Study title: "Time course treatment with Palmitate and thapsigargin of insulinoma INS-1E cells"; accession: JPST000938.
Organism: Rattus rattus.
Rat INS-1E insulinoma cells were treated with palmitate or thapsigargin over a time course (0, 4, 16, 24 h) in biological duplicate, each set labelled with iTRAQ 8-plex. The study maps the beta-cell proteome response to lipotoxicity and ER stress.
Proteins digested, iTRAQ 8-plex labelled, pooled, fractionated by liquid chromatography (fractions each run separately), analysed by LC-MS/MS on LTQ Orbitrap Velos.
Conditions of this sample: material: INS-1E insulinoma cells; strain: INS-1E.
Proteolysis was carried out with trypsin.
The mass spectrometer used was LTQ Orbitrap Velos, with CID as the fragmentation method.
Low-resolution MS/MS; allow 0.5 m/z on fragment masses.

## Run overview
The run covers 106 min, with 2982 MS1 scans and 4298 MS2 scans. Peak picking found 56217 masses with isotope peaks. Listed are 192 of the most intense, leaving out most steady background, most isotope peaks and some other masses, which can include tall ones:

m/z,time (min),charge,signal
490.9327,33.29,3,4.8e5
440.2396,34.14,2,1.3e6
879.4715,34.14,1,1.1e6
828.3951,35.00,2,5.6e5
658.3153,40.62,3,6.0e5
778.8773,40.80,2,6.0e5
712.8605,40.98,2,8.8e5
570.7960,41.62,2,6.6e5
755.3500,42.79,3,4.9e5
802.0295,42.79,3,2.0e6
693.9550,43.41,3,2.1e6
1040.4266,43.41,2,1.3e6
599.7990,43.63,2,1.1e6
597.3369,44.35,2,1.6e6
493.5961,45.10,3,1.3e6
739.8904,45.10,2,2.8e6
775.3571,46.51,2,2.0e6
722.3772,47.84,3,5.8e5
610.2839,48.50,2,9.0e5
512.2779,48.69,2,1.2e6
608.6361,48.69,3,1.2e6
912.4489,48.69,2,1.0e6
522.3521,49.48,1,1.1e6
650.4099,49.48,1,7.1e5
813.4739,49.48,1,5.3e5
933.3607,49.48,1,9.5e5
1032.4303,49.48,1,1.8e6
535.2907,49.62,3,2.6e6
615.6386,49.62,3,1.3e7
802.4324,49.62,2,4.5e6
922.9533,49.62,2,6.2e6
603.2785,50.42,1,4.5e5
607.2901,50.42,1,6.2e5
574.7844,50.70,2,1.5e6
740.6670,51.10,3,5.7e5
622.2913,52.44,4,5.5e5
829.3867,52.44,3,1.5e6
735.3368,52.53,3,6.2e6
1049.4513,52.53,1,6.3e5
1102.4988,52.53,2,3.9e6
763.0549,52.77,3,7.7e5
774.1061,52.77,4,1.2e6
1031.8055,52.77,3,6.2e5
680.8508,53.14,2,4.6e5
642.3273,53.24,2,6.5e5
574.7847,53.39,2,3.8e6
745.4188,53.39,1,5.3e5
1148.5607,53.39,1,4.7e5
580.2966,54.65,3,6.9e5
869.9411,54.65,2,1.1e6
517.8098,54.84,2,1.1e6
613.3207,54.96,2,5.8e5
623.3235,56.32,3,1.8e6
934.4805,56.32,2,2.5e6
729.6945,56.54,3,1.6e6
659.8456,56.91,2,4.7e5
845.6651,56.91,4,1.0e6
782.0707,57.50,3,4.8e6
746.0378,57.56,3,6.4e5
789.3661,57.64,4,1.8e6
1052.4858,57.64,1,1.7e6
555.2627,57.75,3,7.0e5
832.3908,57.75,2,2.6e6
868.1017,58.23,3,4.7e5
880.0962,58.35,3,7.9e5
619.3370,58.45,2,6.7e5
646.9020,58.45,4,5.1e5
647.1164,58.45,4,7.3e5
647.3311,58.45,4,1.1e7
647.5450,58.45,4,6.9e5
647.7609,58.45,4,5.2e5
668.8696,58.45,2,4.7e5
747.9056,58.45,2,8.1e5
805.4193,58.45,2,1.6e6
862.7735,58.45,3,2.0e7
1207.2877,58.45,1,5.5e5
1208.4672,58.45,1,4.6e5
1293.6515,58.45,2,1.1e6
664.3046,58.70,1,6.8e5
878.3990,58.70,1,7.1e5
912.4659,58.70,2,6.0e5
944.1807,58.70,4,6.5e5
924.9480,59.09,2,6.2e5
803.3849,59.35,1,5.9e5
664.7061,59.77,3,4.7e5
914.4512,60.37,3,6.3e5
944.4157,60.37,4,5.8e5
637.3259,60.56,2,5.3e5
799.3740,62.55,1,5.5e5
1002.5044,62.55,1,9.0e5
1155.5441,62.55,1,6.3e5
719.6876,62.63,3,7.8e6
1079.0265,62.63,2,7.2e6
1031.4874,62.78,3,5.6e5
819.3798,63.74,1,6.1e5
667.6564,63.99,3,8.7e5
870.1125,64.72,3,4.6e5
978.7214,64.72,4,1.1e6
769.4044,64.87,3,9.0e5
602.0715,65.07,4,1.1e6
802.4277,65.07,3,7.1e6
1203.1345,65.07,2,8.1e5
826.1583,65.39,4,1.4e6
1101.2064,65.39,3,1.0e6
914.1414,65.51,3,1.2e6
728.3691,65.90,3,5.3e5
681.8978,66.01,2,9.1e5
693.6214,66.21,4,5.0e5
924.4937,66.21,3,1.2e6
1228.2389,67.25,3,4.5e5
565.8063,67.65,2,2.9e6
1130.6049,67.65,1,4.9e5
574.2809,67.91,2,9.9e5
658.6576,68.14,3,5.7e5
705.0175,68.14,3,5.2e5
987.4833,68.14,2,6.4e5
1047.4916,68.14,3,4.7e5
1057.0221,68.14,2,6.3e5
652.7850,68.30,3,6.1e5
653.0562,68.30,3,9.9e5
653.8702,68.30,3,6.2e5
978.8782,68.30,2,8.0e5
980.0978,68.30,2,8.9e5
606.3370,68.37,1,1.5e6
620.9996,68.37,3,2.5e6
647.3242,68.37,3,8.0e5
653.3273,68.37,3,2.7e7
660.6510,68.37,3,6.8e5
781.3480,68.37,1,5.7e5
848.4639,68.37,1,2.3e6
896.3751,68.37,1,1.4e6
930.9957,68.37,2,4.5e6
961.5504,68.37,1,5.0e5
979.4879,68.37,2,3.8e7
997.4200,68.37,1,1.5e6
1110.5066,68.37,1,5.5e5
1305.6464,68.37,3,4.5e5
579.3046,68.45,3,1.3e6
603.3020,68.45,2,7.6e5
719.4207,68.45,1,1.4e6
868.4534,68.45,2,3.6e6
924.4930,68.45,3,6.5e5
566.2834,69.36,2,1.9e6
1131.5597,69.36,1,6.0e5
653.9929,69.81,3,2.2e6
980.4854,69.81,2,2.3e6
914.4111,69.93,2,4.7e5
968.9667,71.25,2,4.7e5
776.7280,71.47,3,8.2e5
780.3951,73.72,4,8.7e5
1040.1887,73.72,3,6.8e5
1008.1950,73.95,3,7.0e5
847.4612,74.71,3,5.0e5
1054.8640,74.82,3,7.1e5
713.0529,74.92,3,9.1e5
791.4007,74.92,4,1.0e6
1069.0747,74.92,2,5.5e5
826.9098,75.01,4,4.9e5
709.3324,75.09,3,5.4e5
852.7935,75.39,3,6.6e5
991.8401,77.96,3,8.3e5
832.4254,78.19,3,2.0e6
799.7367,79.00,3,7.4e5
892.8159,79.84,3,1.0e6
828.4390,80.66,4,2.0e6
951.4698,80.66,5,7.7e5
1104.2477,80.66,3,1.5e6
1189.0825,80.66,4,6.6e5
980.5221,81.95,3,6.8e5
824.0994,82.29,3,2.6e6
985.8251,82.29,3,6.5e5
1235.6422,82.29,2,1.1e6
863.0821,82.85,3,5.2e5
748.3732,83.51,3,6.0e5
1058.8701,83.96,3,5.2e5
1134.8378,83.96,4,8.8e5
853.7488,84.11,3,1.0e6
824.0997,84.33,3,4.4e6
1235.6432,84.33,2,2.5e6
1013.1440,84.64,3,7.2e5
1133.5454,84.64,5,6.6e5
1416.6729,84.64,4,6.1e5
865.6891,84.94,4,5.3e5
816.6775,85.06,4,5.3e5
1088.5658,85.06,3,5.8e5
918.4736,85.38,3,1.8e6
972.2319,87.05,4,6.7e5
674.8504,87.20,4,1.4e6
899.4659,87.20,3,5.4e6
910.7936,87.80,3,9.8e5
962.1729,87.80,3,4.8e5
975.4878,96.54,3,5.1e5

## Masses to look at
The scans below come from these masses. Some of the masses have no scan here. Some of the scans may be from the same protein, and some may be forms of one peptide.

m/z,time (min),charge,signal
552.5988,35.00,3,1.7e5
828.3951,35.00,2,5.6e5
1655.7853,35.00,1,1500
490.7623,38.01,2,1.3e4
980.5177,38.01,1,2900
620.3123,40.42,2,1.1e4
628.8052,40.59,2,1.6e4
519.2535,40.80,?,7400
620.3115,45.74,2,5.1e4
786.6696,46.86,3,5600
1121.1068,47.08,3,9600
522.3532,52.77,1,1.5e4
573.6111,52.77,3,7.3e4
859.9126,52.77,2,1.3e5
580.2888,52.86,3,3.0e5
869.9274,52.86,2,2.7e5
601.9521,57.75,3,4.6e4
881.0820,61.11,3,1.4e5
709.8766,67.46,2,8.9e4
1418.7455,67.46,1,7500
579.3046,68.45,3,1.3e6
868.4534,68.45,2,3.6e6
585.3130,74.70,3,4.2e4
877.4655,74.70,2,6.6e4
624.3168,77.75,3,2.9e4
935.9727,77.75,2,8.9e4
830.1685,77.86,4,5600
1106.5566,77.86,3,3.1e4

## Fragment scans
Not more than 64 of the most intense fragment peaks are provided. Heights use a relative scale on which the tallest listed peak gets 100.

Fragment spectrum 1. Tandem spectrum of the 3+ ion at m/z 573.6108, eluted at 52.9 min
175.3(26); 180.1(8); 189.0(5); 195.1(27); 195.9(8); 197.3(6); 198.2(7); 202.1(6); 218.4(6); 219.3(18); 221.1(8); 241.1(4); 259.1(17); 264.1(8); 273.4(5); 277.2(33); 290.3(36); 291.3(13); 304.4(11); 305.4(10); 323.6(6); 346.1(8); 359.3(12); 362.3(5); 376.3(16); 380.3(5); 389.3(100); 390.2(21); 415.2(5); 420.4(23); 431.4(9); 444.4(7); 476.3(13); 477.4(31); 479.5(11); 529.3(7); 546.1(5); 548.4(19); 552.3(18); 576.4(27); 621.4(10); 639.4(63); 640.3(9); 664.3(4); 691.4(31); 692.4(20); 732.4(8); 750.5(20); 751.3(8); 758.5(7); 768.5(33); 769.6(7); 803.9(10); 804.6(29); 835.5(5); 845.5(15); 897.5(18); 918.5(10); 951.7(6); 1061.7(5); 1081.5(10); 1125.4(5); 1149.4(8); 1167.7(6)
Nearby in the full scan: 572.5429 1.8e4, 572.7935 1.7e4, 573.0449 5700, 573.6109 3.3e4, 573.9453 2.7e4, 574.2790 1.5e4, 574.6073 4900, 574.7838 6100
First choice: [iTRAQ8plex]-DGVDLM[Oxidation]ESYVDR, 99%
Fragment annotation: 175.3 = y1, 290.3 = y2, 389.3 = y3, 552.3 = y4, 639.4 = y5, 768.5 = y6, 420.4 = b1, 477.4 = b2, 576.4 = b3, 691.4 = b4, 804.6 = b5, 951.7 = b6, 476.3 = b6++, 1167.7 = b8, 621.4 = y5-H2O, 750.5 = y6-H2O, 897.5 = y7-H2O, 548.4 = a3, 390.2 = y3 iso1, 640.3 = y5 iso1, 751.3 = y6-H2O iso1, 769.6 = y6 iso1

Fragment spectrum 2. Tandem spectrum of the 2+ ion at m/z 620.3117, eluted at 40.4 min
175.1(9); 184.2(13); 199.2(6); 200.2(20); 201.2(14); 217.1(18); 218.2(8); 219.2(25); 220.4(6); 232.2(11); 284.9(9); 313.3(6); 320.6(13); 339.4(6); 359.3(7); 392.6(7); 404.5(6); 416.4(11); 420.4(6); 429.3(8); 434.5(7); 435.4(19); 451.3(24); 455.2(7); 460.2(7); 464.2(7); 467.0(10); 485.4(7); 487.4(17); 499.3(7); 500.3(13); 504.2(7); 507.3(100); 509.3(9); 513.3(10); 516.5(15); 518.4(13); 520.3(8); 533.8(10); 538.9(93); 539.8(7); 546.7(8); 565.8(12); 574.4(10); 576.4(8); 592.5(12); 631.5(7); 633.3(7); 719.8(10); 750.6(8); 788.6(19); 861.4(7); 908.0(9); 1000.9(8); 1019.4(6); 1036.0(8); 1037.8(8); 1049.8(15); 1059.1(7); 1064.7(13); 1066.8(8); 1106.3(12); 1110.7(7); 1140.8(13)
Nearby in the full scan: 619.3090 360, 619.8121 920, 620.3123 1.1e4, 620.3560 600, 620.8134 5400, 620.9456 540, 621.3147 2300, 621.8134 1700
First choice: unknown

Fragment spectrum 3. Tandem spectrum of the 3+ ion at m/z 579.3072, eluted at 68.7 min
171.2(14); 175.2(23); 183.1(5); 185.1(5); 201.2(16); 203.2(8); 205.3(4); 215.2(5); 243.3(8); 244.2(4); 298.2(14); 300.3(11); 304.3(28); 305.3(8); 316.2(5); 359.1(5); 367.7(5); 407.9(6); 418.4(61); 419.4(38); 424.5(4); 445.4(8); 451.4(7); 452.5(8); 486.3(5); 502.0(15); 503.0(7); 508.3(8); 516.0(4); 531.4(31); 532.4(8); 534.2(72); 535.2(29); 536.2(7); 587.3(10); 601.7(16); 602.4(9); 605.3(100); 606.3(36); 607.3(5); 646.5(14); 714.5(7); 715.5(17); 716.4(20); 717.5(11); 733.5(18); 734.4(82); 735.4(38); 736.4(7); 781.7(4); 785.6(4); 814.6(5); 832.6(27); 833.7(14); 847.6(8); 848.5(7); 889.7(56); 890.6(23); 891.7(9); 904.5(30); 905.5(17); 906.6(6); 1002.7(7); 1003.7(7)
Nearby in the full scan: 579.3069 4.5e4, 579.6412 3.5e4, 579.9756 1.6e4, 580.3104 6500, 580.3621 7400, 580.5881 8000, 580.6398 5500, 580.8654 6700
First choice: [iTRAQ8plex]-ILDSVGIEADDER, 99%
Fragment annotation: 175.2 = y1, 304.3 = y2, 534.2 = y4, 605.3 = y5, 734.4 = y6, 367.7 = y6++, 847.6 = y7, 424.5 = y7++, 904.5 = y8, 1003.7 = y9, 418.4 = b1, 531.4 = b2, 646.5 = b3, 733.5 = b4, 832.6 = b5, 889.7 = b6, 445.4 = b6++, 1002.7 = b7, 502.0 = b7++, 781.7 = b12++, 587.3 = y5-H2O, 715.5 = b4-H2O, 814.6 = b5-H2O, 532.4 = b2 iso1, 535.2 = y4 iso1, 606.3 = y5 iso1, 735.4 = y6 iso1, 833.7 = b5 iso1, 890.6 = b6 iso1, 905.5 = y8 iso1

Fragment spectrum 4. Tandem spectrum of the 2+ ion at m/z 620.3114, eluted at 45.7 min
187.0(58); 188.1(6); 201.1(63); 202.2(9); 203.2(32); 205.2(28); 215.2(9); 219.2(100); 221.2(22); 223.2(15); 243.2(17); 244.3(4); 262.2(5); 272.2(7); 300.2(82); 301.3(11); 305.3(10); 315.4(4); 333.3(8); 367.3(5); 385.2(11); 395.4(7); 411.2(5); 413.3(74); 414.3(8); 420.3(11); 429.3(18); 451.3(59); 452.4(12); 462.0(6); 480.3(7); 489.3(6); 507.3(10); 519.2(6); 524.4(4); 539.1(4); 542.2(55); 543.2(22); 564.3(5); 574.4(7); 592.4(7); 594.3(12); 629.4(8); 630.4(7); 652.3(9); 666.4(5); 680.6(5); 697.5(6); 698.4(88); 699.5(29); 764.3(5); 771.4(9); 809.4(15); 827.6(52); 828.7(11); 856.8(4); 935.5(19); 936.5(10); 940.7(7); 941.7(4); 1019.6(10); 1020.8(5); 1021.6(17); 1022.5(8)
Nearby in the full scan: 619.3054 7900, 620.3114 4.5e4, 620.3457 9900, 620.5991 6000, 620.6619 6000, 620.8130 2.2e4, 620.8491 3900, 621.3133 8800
First choice: [Acetyl]-AGELESC[Carbamidomethyl]K[iTRAQ8plex], 99%
Fragment annotation: 451.3 = y1, 698.4 = y3, 827.6 = y4, 300.2 = b3, 413.3 = b4, 542.2 = b5, 629.4 = b6, 594.3 = y2-NH3, 809.4 = y4-H2O, 524.4 = b5-H2O, 771.4 = b7-H2O, 272.2 = a3, 452.4 = y1 iso1, 543.2 = b5 iso1, 699.5 = y3 iso1, 828.7 = y4 iso1

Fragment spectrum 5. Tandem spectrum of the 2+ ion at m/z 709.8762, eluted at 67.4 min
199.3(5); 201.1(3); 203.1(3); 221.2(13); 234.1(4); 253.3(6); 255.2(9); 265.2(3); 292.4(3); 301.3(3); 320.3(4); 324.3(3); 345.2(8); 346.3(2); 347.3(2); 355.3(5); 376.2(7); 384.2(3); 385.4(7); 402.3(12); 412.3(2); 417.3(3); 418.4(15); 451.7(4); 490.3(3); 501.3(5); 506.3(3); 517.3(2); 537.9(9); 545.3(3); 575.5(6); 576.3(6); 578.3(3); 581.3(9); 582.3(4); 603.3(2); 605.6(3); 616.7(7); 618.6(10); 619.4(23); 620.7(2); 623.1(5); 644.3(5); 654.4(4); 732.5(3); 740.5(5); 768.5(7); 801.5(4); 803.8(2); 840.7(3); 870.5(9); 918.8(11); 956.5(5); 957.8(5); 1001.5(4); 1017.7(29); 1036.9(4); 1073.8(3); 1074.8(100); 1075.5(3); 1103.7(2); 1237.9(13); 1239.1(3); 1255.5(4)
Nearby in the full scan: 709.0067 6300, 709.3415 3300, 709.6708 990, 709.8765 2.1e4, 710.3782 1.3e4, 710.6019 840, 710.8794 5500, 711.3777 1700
First choice: [iTRAQ8plex]-LTVNADVGYY, 99%
Fragment annotation: 345.2 = y2, 402.3 = y3, 501.3 = y4, 801.5 = y7, 1001.5 = y9, 418.4 = b1, 618.6 = b3, 732.5 = b4, 803.8 = b5, 918.8 = b6, 1017.7 = b7, 1074.8 = b8, 1237.9 = b9, 384.2 = y3-H2O, 1239.1 = b9 iso1

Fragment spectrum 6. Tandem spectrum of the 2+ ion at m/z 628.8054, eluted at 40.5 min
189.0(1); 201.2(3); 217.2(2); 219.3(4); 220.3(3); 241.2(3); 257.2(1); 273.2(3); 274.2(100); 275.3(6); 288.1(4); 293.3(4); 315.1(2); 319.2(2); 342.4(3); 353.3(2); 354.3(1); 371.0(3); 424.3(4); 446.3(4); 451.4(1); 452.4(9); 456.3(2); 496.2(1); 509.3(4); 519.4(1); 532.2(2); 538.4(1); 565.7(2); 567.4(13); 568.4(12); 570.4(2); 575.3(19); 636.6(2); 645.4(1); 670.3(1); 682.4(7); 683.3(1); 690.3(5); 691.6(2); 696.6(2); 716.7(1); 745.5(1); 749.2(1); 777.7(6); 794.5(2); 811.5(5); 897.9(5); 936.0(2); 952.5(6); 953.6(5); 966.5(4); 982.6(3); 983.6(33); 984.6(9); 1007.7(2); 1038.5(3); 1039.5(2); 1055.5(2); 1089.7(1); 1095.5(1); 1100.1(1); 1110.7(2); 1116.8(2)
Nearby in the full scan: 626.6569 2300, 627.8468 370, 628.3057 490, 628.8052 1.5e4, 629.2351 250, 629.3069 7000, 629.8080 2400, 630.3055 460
First choice: [iTRAQ8plex]-FDDEGDVR, 95%
Fragment annotation: 274.2 = y2, 446.3 = y4, 575.3 = y5, 452.4 = b1, 567.4 = b2, 682.4 = b3, 811.5 = b4, 983.6 = b6, 424.3 = a1, 683.3 = b3 iso1, 984.6 = b6 iso1

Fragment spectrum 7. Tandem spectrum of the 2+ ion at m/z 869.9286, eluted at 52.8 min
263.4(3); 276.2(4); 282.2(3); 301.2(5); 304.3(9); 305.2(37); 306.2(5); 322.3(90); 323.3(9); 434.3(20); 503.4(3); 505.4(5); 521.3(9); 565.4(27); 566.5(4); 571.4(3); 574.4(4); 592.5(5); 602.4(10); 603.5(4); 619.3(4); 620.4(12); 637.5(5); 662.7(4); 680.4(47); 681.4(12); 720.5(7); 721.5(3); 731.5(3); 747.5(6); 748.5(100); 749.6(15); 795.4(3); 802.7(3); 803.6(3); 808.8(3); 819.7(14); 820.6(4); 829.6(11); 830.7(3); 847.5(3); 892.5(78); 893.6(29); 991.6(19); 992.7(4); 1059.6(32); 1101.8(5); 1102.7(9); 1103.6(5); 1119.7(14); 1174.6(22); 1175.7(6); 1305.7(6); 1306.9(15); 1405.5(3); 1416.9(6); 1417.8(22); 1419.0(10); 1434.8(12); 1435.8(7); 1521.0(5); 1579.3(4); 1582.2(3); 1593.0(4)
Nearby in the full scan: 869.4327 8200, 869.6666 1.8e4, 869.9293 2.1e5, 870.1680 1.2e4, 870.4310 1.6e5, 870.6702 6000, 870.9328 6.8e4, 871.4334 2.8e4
First choice: [iTRAQ8plex]-ESVQVPDDQDFR, 99%
Fragment annotation: 322.3 = y2, 565.4 = y4, 680.4 = y5, 795.4 = y6, 892.5 = y7, 991.6 = y8, 1119.7 = y9, 1305.7 = y11, 434.3 = b1, 521.3 = b2, 620.4 = b3, 748.5 = b4, 847.5 = b5, 1059.6 = b7, 1174.6 = b8, 1417.8 = b10, 304.3 = y2-H2O, 305.2 = y2-NH3, 1102.7 = y9-NH3, 503.4 = b2-H2O, 602.4 = b3-H2O, 731.5 = b4-NH3, 829.6 = b5-H2O, 592.5 = a3, 720.5 = a4, 819.7 = a5, 566.5 = y4 iso1, 603.5 = b3-H2O iso1, 681.4 = y5 iso1, 749.6 = b4 iso1, 830.7 = b5-H2O iso1, 893.6 = y7 iso1, 992.7 = y8 iso1, 1103.6 = y9-NH3 iso1, 1175.7 = b8 iso1, 1419.0 = b10 iso1

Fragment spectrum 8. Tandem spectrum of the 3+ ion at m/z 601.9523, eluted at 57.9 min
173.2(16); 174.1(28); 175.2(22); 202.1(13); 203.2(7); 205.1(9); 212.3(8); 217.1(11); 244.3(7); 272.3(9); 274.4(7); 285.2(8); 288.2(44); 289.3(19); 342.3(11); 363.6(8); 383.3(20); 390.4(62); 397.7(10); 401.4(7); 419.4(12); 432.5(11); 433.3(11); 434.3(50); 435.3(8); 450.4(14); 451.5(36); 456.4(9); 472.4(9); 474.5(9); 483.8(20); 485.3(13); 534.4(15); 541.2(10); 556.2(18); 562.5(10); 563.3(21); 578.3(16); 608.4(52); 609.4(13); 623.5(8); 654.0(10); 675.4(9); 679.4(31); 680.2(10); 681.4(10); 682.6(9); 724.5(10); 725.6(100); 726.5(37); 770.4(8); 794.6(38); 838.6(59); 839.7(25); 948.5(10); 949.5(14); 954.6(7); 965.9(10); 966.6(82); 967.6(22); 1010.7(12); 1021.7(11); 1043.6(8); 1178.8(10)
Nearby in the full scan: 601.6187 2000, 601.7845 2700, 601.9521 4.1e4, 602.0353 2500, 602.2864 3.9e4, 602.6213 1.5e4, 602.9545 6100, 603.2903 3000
First choice: [iTRAQ8plex]-EGPLHQC[Carbamidomethyl]LDC[Carbamidomethyl]DR, 35%
Fragment annotation: 175.2 = y1, 450.4 = y3, 434.3 = b1, 838.6 = b5, 966.6 = b6, 483.8 = y7++ or b6++, 435.3 = b1 iso1, 839.7 = b5 iso1, 967.6 = b6 iso1

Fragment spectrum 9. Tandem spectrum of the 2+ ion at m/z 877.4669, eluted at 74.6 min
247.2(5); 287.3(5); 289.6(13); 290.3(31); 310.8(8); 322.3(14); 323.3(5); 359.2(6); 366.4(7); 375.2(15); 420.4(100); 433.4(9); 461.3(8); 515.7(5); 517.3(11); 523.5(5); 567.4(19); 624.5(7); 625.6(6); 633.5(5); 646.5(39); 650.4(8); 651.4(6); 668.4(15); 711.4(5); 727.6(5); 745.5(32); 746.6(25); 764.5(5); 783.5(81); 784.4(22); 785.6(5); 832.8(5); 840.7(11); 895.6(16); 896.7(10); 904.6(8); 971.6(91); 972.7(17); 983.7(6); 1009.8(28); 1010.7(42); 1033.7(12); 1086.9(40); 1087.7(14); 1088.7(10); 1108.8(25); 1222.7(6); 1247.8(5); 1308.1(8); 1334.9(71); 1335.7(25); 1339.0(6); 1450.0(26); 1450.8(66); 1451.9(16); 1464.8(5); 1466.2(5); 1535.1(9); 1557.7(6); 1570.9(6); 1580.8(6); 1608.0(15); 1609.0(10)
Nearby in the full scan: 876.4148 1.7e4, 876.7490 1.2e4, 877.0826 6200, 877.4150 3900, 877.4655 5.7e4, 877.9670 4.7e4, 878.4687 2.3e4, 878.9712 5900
First choice: [iTRAQ8plex]-DFTDLIVINEDR, 98%
Fragment annotation: 290.3 = y2, 646.5 = y5, 745.5 = y6, 971.6 = y8, 1086.9 = y9, 1334.9 = y11, 420.4 = b1, 567.4 = b2, 668.4 = b3, 783.5 = b4, 1009.8 = b6, 1108.8 = b7, 1464.8 = b10, 727.6 = y6-H2O, 840.7 = y7-H2O, 650.4 = b3-H2O, 784.4 = b4 iso1, 972.7 = y8 iso1, 1087.7 = y9 iso1, 1335.7 = y11 iso1

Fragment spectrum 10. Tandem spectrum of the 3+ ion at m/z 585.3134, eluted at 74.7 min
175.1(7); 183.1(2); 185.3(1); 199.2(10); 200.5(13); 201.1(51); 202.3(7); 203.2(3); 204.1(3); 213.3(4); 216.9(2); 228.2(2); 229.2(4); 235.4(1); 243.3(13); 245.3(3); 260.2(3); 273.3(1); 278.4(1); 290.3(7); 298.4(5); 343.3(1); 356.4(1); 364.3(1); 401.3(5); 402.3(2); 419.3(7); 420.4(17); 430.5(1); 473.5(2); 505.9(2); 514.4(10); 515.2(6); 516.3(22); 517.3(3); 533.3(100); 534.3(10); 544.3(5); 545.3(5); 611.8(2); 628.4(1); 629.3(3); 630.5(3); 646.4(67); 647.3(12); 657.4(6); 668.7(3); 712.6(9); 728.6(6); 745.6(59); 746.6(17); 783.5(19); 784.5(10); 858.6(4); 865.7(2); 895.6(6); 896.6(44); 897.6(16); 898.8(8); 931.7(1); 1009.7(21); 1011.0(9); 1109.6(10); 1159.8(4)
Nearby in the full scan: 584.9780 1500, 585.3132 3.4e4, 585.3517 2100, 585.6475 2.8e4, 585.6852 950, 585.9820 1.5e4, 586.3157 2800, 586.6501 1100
The same neutral mass as scan 9, in a different charge state and at about the same time. Shared peaks include that scan's b1, b4, b6, y2, y5 and y6.
First choice: [iTRAQ8plex]-DFTDLIVINEDR, 99%
Fragment annotation: 290.3 = y2, 419.3 = y3, 533.3 = y4, 646.4 = y5, 745.6 = y6, 858.6 = y7, 420.4 = b1, 783.5 = b4, 896.6 = b5, 1009.7 = b6, 401.3 = y3-H2O, 516.3 = y4-NH3, 402.3 = y3-H2O iso1, 517.3 = y4-NH3 iso1, 534.3 = y4 iso1, 647.3 = y5 iso1, 746.6 = y6 iso1, 784.5 = b4 iso1, 897.6 = b5 iso1

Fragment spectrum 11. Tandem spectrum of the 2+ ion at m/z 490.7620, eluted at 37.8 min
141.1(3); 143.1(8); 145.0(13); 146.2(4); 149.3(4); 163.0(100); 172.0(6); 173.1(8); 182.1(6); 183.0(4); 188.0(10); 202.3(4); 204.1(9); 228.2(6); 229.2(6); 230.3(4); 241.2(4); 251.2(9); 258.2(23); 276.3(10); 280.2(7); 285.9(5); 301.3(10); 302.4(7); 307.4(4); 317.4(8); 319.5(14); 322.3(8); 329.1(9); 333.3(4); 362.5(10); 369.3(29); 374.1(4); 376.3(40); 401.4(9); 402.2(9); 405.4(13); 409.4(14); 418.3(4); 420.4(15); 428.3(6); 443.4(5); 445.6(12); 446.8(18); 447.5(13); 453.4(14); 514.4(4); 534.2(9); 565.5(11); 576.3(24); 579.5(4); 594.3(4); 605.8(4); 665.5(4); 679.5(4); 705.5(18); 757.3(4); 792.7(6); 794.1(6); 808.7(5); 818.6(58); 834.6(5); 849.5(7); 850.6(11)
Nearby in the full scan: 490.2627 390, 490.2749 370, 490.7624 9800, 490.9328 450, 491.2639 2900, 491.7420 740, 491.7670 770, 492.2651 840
First choice: [iTRAQ8plex]-AAEELSG, 95%
Fragment annotation: 163.0 = y2, 276.3 = y3, 405.4 = y4, 534.2 = y5, 376.3 = b1, 447.5 = b2, 576.3 = b3, 705.5 = b4, 818.6 = b5, 258.2 = y3-H2O

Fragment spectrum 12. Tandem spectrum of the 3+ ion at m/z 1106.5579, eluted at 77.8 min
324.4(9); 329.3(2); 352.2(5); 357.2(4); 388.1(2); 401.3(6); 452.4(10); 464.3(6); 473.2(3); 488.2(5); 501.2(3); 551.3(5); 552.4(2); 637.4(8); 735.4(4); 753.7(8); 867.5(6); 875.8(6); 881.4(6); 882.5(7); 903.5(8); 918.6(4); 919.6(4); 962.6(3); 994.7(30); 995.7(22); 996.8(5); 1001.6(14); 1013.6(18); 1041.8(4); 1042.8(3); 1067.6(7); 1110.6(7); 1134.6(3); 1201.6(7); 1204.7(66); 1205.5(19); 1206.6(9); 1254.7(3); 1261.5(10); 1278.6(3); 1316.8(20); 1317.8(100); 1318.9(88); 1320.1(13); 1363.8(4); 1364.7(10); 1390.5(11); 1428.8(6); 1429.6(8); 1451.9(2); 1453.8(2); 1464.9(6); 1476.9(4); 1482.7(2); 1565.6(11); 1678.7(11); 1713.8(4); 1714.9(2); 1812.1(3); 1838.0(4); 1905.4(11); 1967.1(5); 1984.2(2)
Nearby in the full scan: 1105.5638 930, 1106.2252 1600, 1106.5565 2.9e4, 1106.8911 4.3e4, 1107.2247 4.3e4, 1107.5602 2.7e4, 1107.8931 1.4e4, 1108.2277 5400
First choice: [iTRAQ8plex]-M[Oxidation]GQPM[Oxidation]LPILPPQLDSNDSETEDATLLR, 99%
Fragment annotation: 401.3 = y3, 918.6 = y8, 1134.6 = y10, 1363.8 = y12, 1565.6 = y14, 1678.7 = y15, 452.4 = b1, 637.4 = b3, 881.4 = b5, 994.7 = b6, 1204.7 = b8, 1317.8 = b9, 995.7 = b6 iso1, 1318.9 = b9 iso1

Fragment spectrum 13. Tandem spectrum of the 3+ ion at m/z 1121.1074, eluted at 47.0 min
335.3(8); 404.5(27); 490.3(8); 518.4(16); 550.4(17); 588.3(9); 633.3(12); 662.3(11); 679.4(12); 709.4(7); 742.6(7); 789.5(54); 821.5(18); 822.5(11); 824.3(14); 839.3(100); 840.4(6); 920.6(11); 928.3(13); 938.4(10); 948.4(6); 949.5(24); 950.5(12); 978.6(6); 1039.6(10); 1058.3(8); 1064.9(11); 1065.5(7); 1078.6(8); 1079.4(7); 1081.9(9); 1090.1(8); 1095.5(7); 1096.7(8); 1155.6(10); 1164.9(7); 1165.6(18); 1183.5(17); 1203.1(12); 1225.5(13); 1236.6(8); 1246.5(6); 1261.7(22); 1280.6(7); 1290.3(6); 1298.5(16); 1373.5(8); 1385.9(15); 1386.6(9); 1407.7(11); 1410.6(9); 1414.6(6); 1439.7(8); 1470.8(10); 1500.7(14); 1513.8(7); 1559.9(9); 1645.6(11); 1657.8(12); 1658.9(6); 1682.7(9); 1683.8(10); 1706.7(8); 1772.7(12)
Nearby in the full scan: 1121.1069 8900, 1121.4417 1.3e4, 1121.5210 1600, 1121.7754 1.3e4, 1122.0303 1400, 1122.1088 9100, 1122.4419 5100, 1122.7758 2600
First choice: [iTRAQ8plex]-VNDGVC[Carbamidomethyl]DC[Carbamidomethyl]C[Carbamidomethyl]DGTDEYNSGTVC[Carbamidomethyl]ENTC[Carbamidomethyl]R, 99%
Fragment annotation: 335.3 = y2, 550.4 = y4, 679.4 = y5, 839.3 = y6, 938.4 = y7, 1039.6 = y8, 1096.7 = y9, 1183.5 = y10, 404.5 = b1, 518.4 = b2, 633.3 = b3, 789.5 = b5, 949.5 = b6, 1657.8 = b12, 1772.7 = b13, 1090.1 = b16++, 662.3 = y5-NH3, 821.5 = y6-H2O, 1078.6 = y9-H2O, 1165.6 = y10-H2O, 1280.6 = y11-NH3, 1470.8 = y25-H2O++, 490.3 = a2, 822.5 = y6-H2O iso1, 840.4 = y6 iso1, 950.5 = b6 iso1, 1658.9 = b12 iso1

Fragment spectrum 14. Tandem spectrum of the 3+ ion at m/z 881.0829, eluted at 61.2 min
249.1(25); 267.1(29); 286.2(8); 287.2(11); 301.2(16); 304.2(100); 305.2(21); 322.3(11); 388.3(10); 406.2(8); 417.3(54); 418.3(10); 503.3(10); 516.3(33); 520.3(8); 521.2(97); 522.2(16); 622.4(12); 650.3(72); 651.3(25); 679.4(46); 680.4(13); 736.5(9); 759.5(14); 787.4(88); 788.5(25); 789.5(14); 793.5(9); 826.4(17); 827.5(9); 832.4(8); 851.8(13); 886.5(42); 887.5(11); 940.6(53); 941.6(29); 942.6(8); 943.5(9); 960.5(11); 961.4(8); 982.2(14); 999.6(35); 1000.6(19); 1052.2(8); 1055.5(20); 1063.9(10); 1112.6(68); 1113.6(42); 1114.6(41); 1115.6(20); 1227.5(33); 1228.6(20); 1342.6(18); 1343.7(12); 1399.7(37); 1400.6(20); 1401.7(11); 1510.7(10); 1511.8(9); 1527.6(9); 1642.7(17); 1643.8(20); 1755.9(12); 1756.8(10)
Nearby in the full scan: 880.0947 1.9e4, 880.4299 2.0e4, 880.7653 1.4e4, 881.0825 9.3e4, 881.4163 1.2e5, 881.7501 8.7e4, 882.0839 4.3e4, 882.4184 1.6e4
First choice: [iTRAQ8plex]-TDEHVIDQGDDGDNFYVIER, 99%
Fragment annotation: 304.2 = y2, 417.3 = y3, 516.3 = y4, 679.4 = y5, 826.4 = y6, 940.6 = y7, 1055.5 = y8, 1112.6 = y9, 1227.5 = y10, 1342.6 = y11, 1399.7 = y12, 1527.6 = y13, 1642.7 = y14, 1755.9 = y15, 406.2 = b1, 521.2 = b2, 650.3 = b3, 787.4 = b4, 886.5 = b5, 999.6 = b6, 851.8 = b13++, 982.2 = b15++, 1063.9 = b16++, 286.2 = y2-H2O, 287.2 = y2-NH3, 1510.7 = y13-NH3, 503.3 = b2-H2O, 622.4 = a3, 418.3 = y3 iso1, 522.2 = b2 iso1, 651.3 = b3 iso1, 680.4 = y5 iso1, 788.5 = b4 iso1, 827.5 = y6 iso1, 887.5 = b5 iso1, 941.6 = y7 iso1, 1000.6 = b6 iso1, 1113.6 = y9 iso1, 1228.6 = y10 iso1, 1343.7 = y11 iso1, 1400.6 = y12 iso1, 1511.8 = y13-NH3 iso1, 1643.8 = y14 iso1, 1756.8 = y15 iso1

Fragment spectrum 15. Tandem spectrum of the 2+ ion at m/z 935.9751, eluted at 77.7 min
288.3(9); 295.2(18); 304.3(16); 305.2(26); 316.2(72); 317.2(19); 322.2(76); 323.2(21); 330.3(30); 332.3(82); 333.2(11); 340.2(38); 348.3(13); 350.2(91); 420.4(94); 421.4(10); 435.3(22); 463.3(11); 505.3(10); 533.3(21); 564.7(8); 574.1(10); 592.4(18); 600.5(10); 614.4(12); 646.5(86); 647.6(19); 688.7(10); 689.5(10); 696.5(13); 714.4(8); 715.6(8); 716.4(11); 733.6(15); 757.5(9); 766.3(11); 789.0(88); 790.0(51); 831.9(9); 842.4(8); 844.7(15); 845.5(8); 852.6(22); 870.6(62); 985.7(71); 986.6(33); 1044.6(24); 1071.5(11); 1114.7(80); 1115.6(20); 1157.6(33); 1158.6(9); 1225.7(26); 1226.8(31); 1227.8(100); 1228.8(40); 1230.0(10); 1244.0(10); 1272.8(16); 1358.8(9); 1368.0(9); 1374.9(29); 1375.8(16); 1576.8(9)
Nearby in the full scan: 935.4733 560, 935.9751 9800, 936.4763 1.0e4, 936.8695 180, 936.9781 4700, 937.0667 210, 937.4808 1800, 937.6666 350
First choice: [iTRAQ8plex]-DLISHDELFSDIY, 99%
Fragment annotation: 295.2 = y2, 757.5 = y6, 1225.7 = y10, 420.4 = b1, 646.5 = b3, 733.6 = b4, 870.6 = b5, 985.7 = b6, 1114.7 = b7, 1227.8 = b8, 1374.9 = b9, 1576.8 = b11, 789.0 = b11++, 715.6 = b4-H2O, 852.6 = b5-H2O, 421.4 = b1 iso1, 647.6 = b3 iso1, 986.6 = b6 iso1, 1115.6 = b7 iso1, 1228.8 = b8 iso1, 1375.8 = b9 iso1

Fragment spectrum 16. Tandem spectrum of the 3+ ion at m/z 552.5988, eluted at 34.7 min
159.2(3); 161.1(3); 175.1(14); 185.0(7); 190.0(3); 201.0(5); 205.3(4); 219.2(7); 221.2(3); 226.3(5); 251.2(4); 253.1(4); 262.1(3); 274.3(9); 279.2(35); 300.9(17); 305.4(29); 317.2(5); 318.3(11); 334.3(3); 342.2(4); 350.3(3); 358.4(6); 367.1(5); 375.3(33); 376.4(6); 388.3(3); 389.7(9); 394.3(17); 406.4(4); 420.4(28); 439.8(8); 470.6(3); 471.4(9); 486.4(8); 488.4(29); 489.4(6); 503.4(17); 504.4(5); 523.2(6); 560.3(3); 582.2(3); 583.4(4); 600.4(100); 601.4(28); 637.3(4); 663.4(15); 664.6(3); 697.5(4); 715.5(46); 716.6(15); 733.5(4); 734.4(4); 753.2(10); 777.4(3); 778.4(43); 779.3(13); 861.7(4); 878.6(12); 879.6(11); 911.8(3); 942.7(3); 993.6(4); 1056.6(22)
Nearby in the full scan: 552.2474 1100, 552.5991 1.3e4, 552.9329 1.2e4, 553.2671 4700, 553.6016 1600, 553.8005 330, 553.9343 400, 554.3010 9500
First choice: [iTRAQ8plex]-DNEDYDPQTVR, 99%
Fragment annotation: 175.1 = y1, 274.3 = y2, 375.3 = y3, 503.4 = y4, 600.4 = y5, 300.9 = y5++, 715.5 = y6, 878.6 = y7, 439.8 = y7++, 993.6 = y8, 420.4 = b1, 663.4 = b3, 778.4 = b4, 471.4 = b5++, 1056.6 = b6, 486.4 = y4-NH3, 583.4 = y5-NH3, 697.5 = y6-H2O, 488.4 = y8-H2O++, 376.4 = y3 iso1, 504.4 = y4 iso1, 601.4 = y5 iso1, 664.6 = b3 iso1, 716.6 = y6 iso1, 779.3 = b4 iso1

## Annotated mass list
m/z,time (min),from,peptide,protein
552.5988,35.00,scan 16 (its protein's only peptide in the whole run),[iTRAQ8plex]-DNEDYDPQTVR,Usp9x (rests on one peptide)
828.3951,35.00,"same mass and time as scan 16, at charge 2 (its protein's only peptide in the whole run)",[iTRAQ8plex]-DNEDYDPQTVR,Usp9x (rests on one peptide)
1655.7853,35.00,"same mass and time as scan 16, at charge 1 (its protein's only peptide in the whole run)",[iTRAQ8plex]-DNEDYDPQTVR,Usp9x (rests on one peptide)
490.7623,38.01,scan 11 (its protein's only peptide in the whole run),[iTRAQ8plex]-AAEELSG,Dkc1 (rests on one peptide)
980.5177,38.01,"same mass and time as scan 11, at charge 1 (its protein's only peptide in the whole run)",[iTRAQ8plex]-AAEELSG,Dkc1 (rests on one peptide)
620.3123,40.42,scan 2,unassigned,-
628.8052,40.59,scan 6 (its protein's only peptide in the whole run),[iTRAQ8plex]-FDDEGDVR,Ppp4r2 (rests on one peptide)
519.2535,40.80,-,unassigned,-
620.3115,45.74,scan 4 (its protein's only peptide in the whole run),[Acetyl]-AGELESC[Carbamidomethyl]K[iTRAQ8plex],Commd1 (rests on one peptide)
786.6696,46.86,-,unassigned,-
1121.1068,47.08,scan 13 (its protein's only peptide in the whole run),[iTRAQ8plex]-VNDGVC[Carbamidomethyl]DC[Carbamidomethyl]C[Carbamidomethyl]DGTDEYNSGTVC[Carbamidomethyl]ENTC[Carbamidomethyl]R,Prkcsh (rests on one peptide)
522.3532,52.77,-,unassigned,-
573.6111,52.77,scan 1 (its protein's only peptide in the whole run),[iTRAQ8plex]-DGVDLM[Oxidation]ESYVDR,Mios (rests on one peptide)
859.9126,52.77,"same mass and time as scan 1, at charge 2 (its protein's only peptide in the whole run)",[iTRAQ8plex]-DGVDLM[Oxidation]ESYVDR,Mios (rests on one peptide)
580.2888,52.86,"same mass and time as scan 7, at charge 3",[iTRAQ8plex]-ESVQVPDDQDFR,Stard10
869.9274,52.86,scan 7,[iTRAQ8plex]-ESVQVPDDQDFR,Stard10
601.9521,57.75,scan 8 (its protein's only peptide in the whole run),[iTRAQ8plex]-EGPLHQC[Carbamidomethyl]LDC[Carbamidomethyl]DR (only a guess),"Zfp236, if the peptide is right (rests on one peptide)"
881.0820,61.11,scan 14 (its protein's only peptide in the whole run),[iTRAQ8plex]-TDEHVIDQGDDGDNFYVIER,Prkar2a (rests on one peptide)
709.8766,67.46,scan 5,[iTRAQ8plex]-LTVNADVGYY,Stard10
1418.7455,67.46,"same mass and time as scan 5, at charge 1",[iTRAQ8plex]-LTVNADVGYY,Stard10
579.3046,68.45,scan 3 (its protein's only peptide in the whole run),[iTRAQ8plex]-ILDSVGIEADDER,Rplp2 (rests on one peptide)
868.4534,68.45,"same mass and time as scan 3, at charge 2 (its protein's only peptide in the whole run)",[iTRAQ8plex]-ILDSVGIEADDER,Rplp2 (rests on one peptide)
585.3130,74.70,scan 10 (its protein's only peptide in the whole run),[iTRAQ8plex]-DFTDLIVINEDR,Rpf1 (rests on one peptide)
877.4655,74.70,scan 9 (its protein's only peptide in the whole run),[iTRAQ8plex]-DFTDLIVINEDR,Rpf1 (rests on one peptide)
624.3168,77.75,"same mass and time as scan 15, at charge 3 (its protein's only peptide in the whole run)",[iTRAQ8plex]-DLISHDELFSDIY,Tpt1 (rests on one peptide)
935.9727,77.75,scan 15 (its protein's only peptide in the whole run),[iTRAQ8plex]-DLISHDELFSDIY,Tpt1 (rests on one peptide)
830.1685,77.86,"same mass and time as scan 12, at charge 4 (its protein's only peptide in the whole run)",[iTRAQ8plex]-M[Oxidation]GQPM[Oxidation]LPILPPQLDSNDSETEDATLLR,Fkbp15 (rests on one peptide)
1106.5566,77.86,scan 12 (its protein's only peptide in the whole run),[iTRAQ8plex]-M[Oxidation]GQPM[Oxidation]LPILPPQLDSNDSETEDATLLR,Fkbp15 (rests on one peptide)

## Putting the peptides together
- Scans 5 and 7: 2 peptides of StAR-related lipid transfer domain containing 10 (Stard10, Q5BJN1, Rattus norvegicus). These scans cover residues 95-106 and 183-192 of its 365 residues.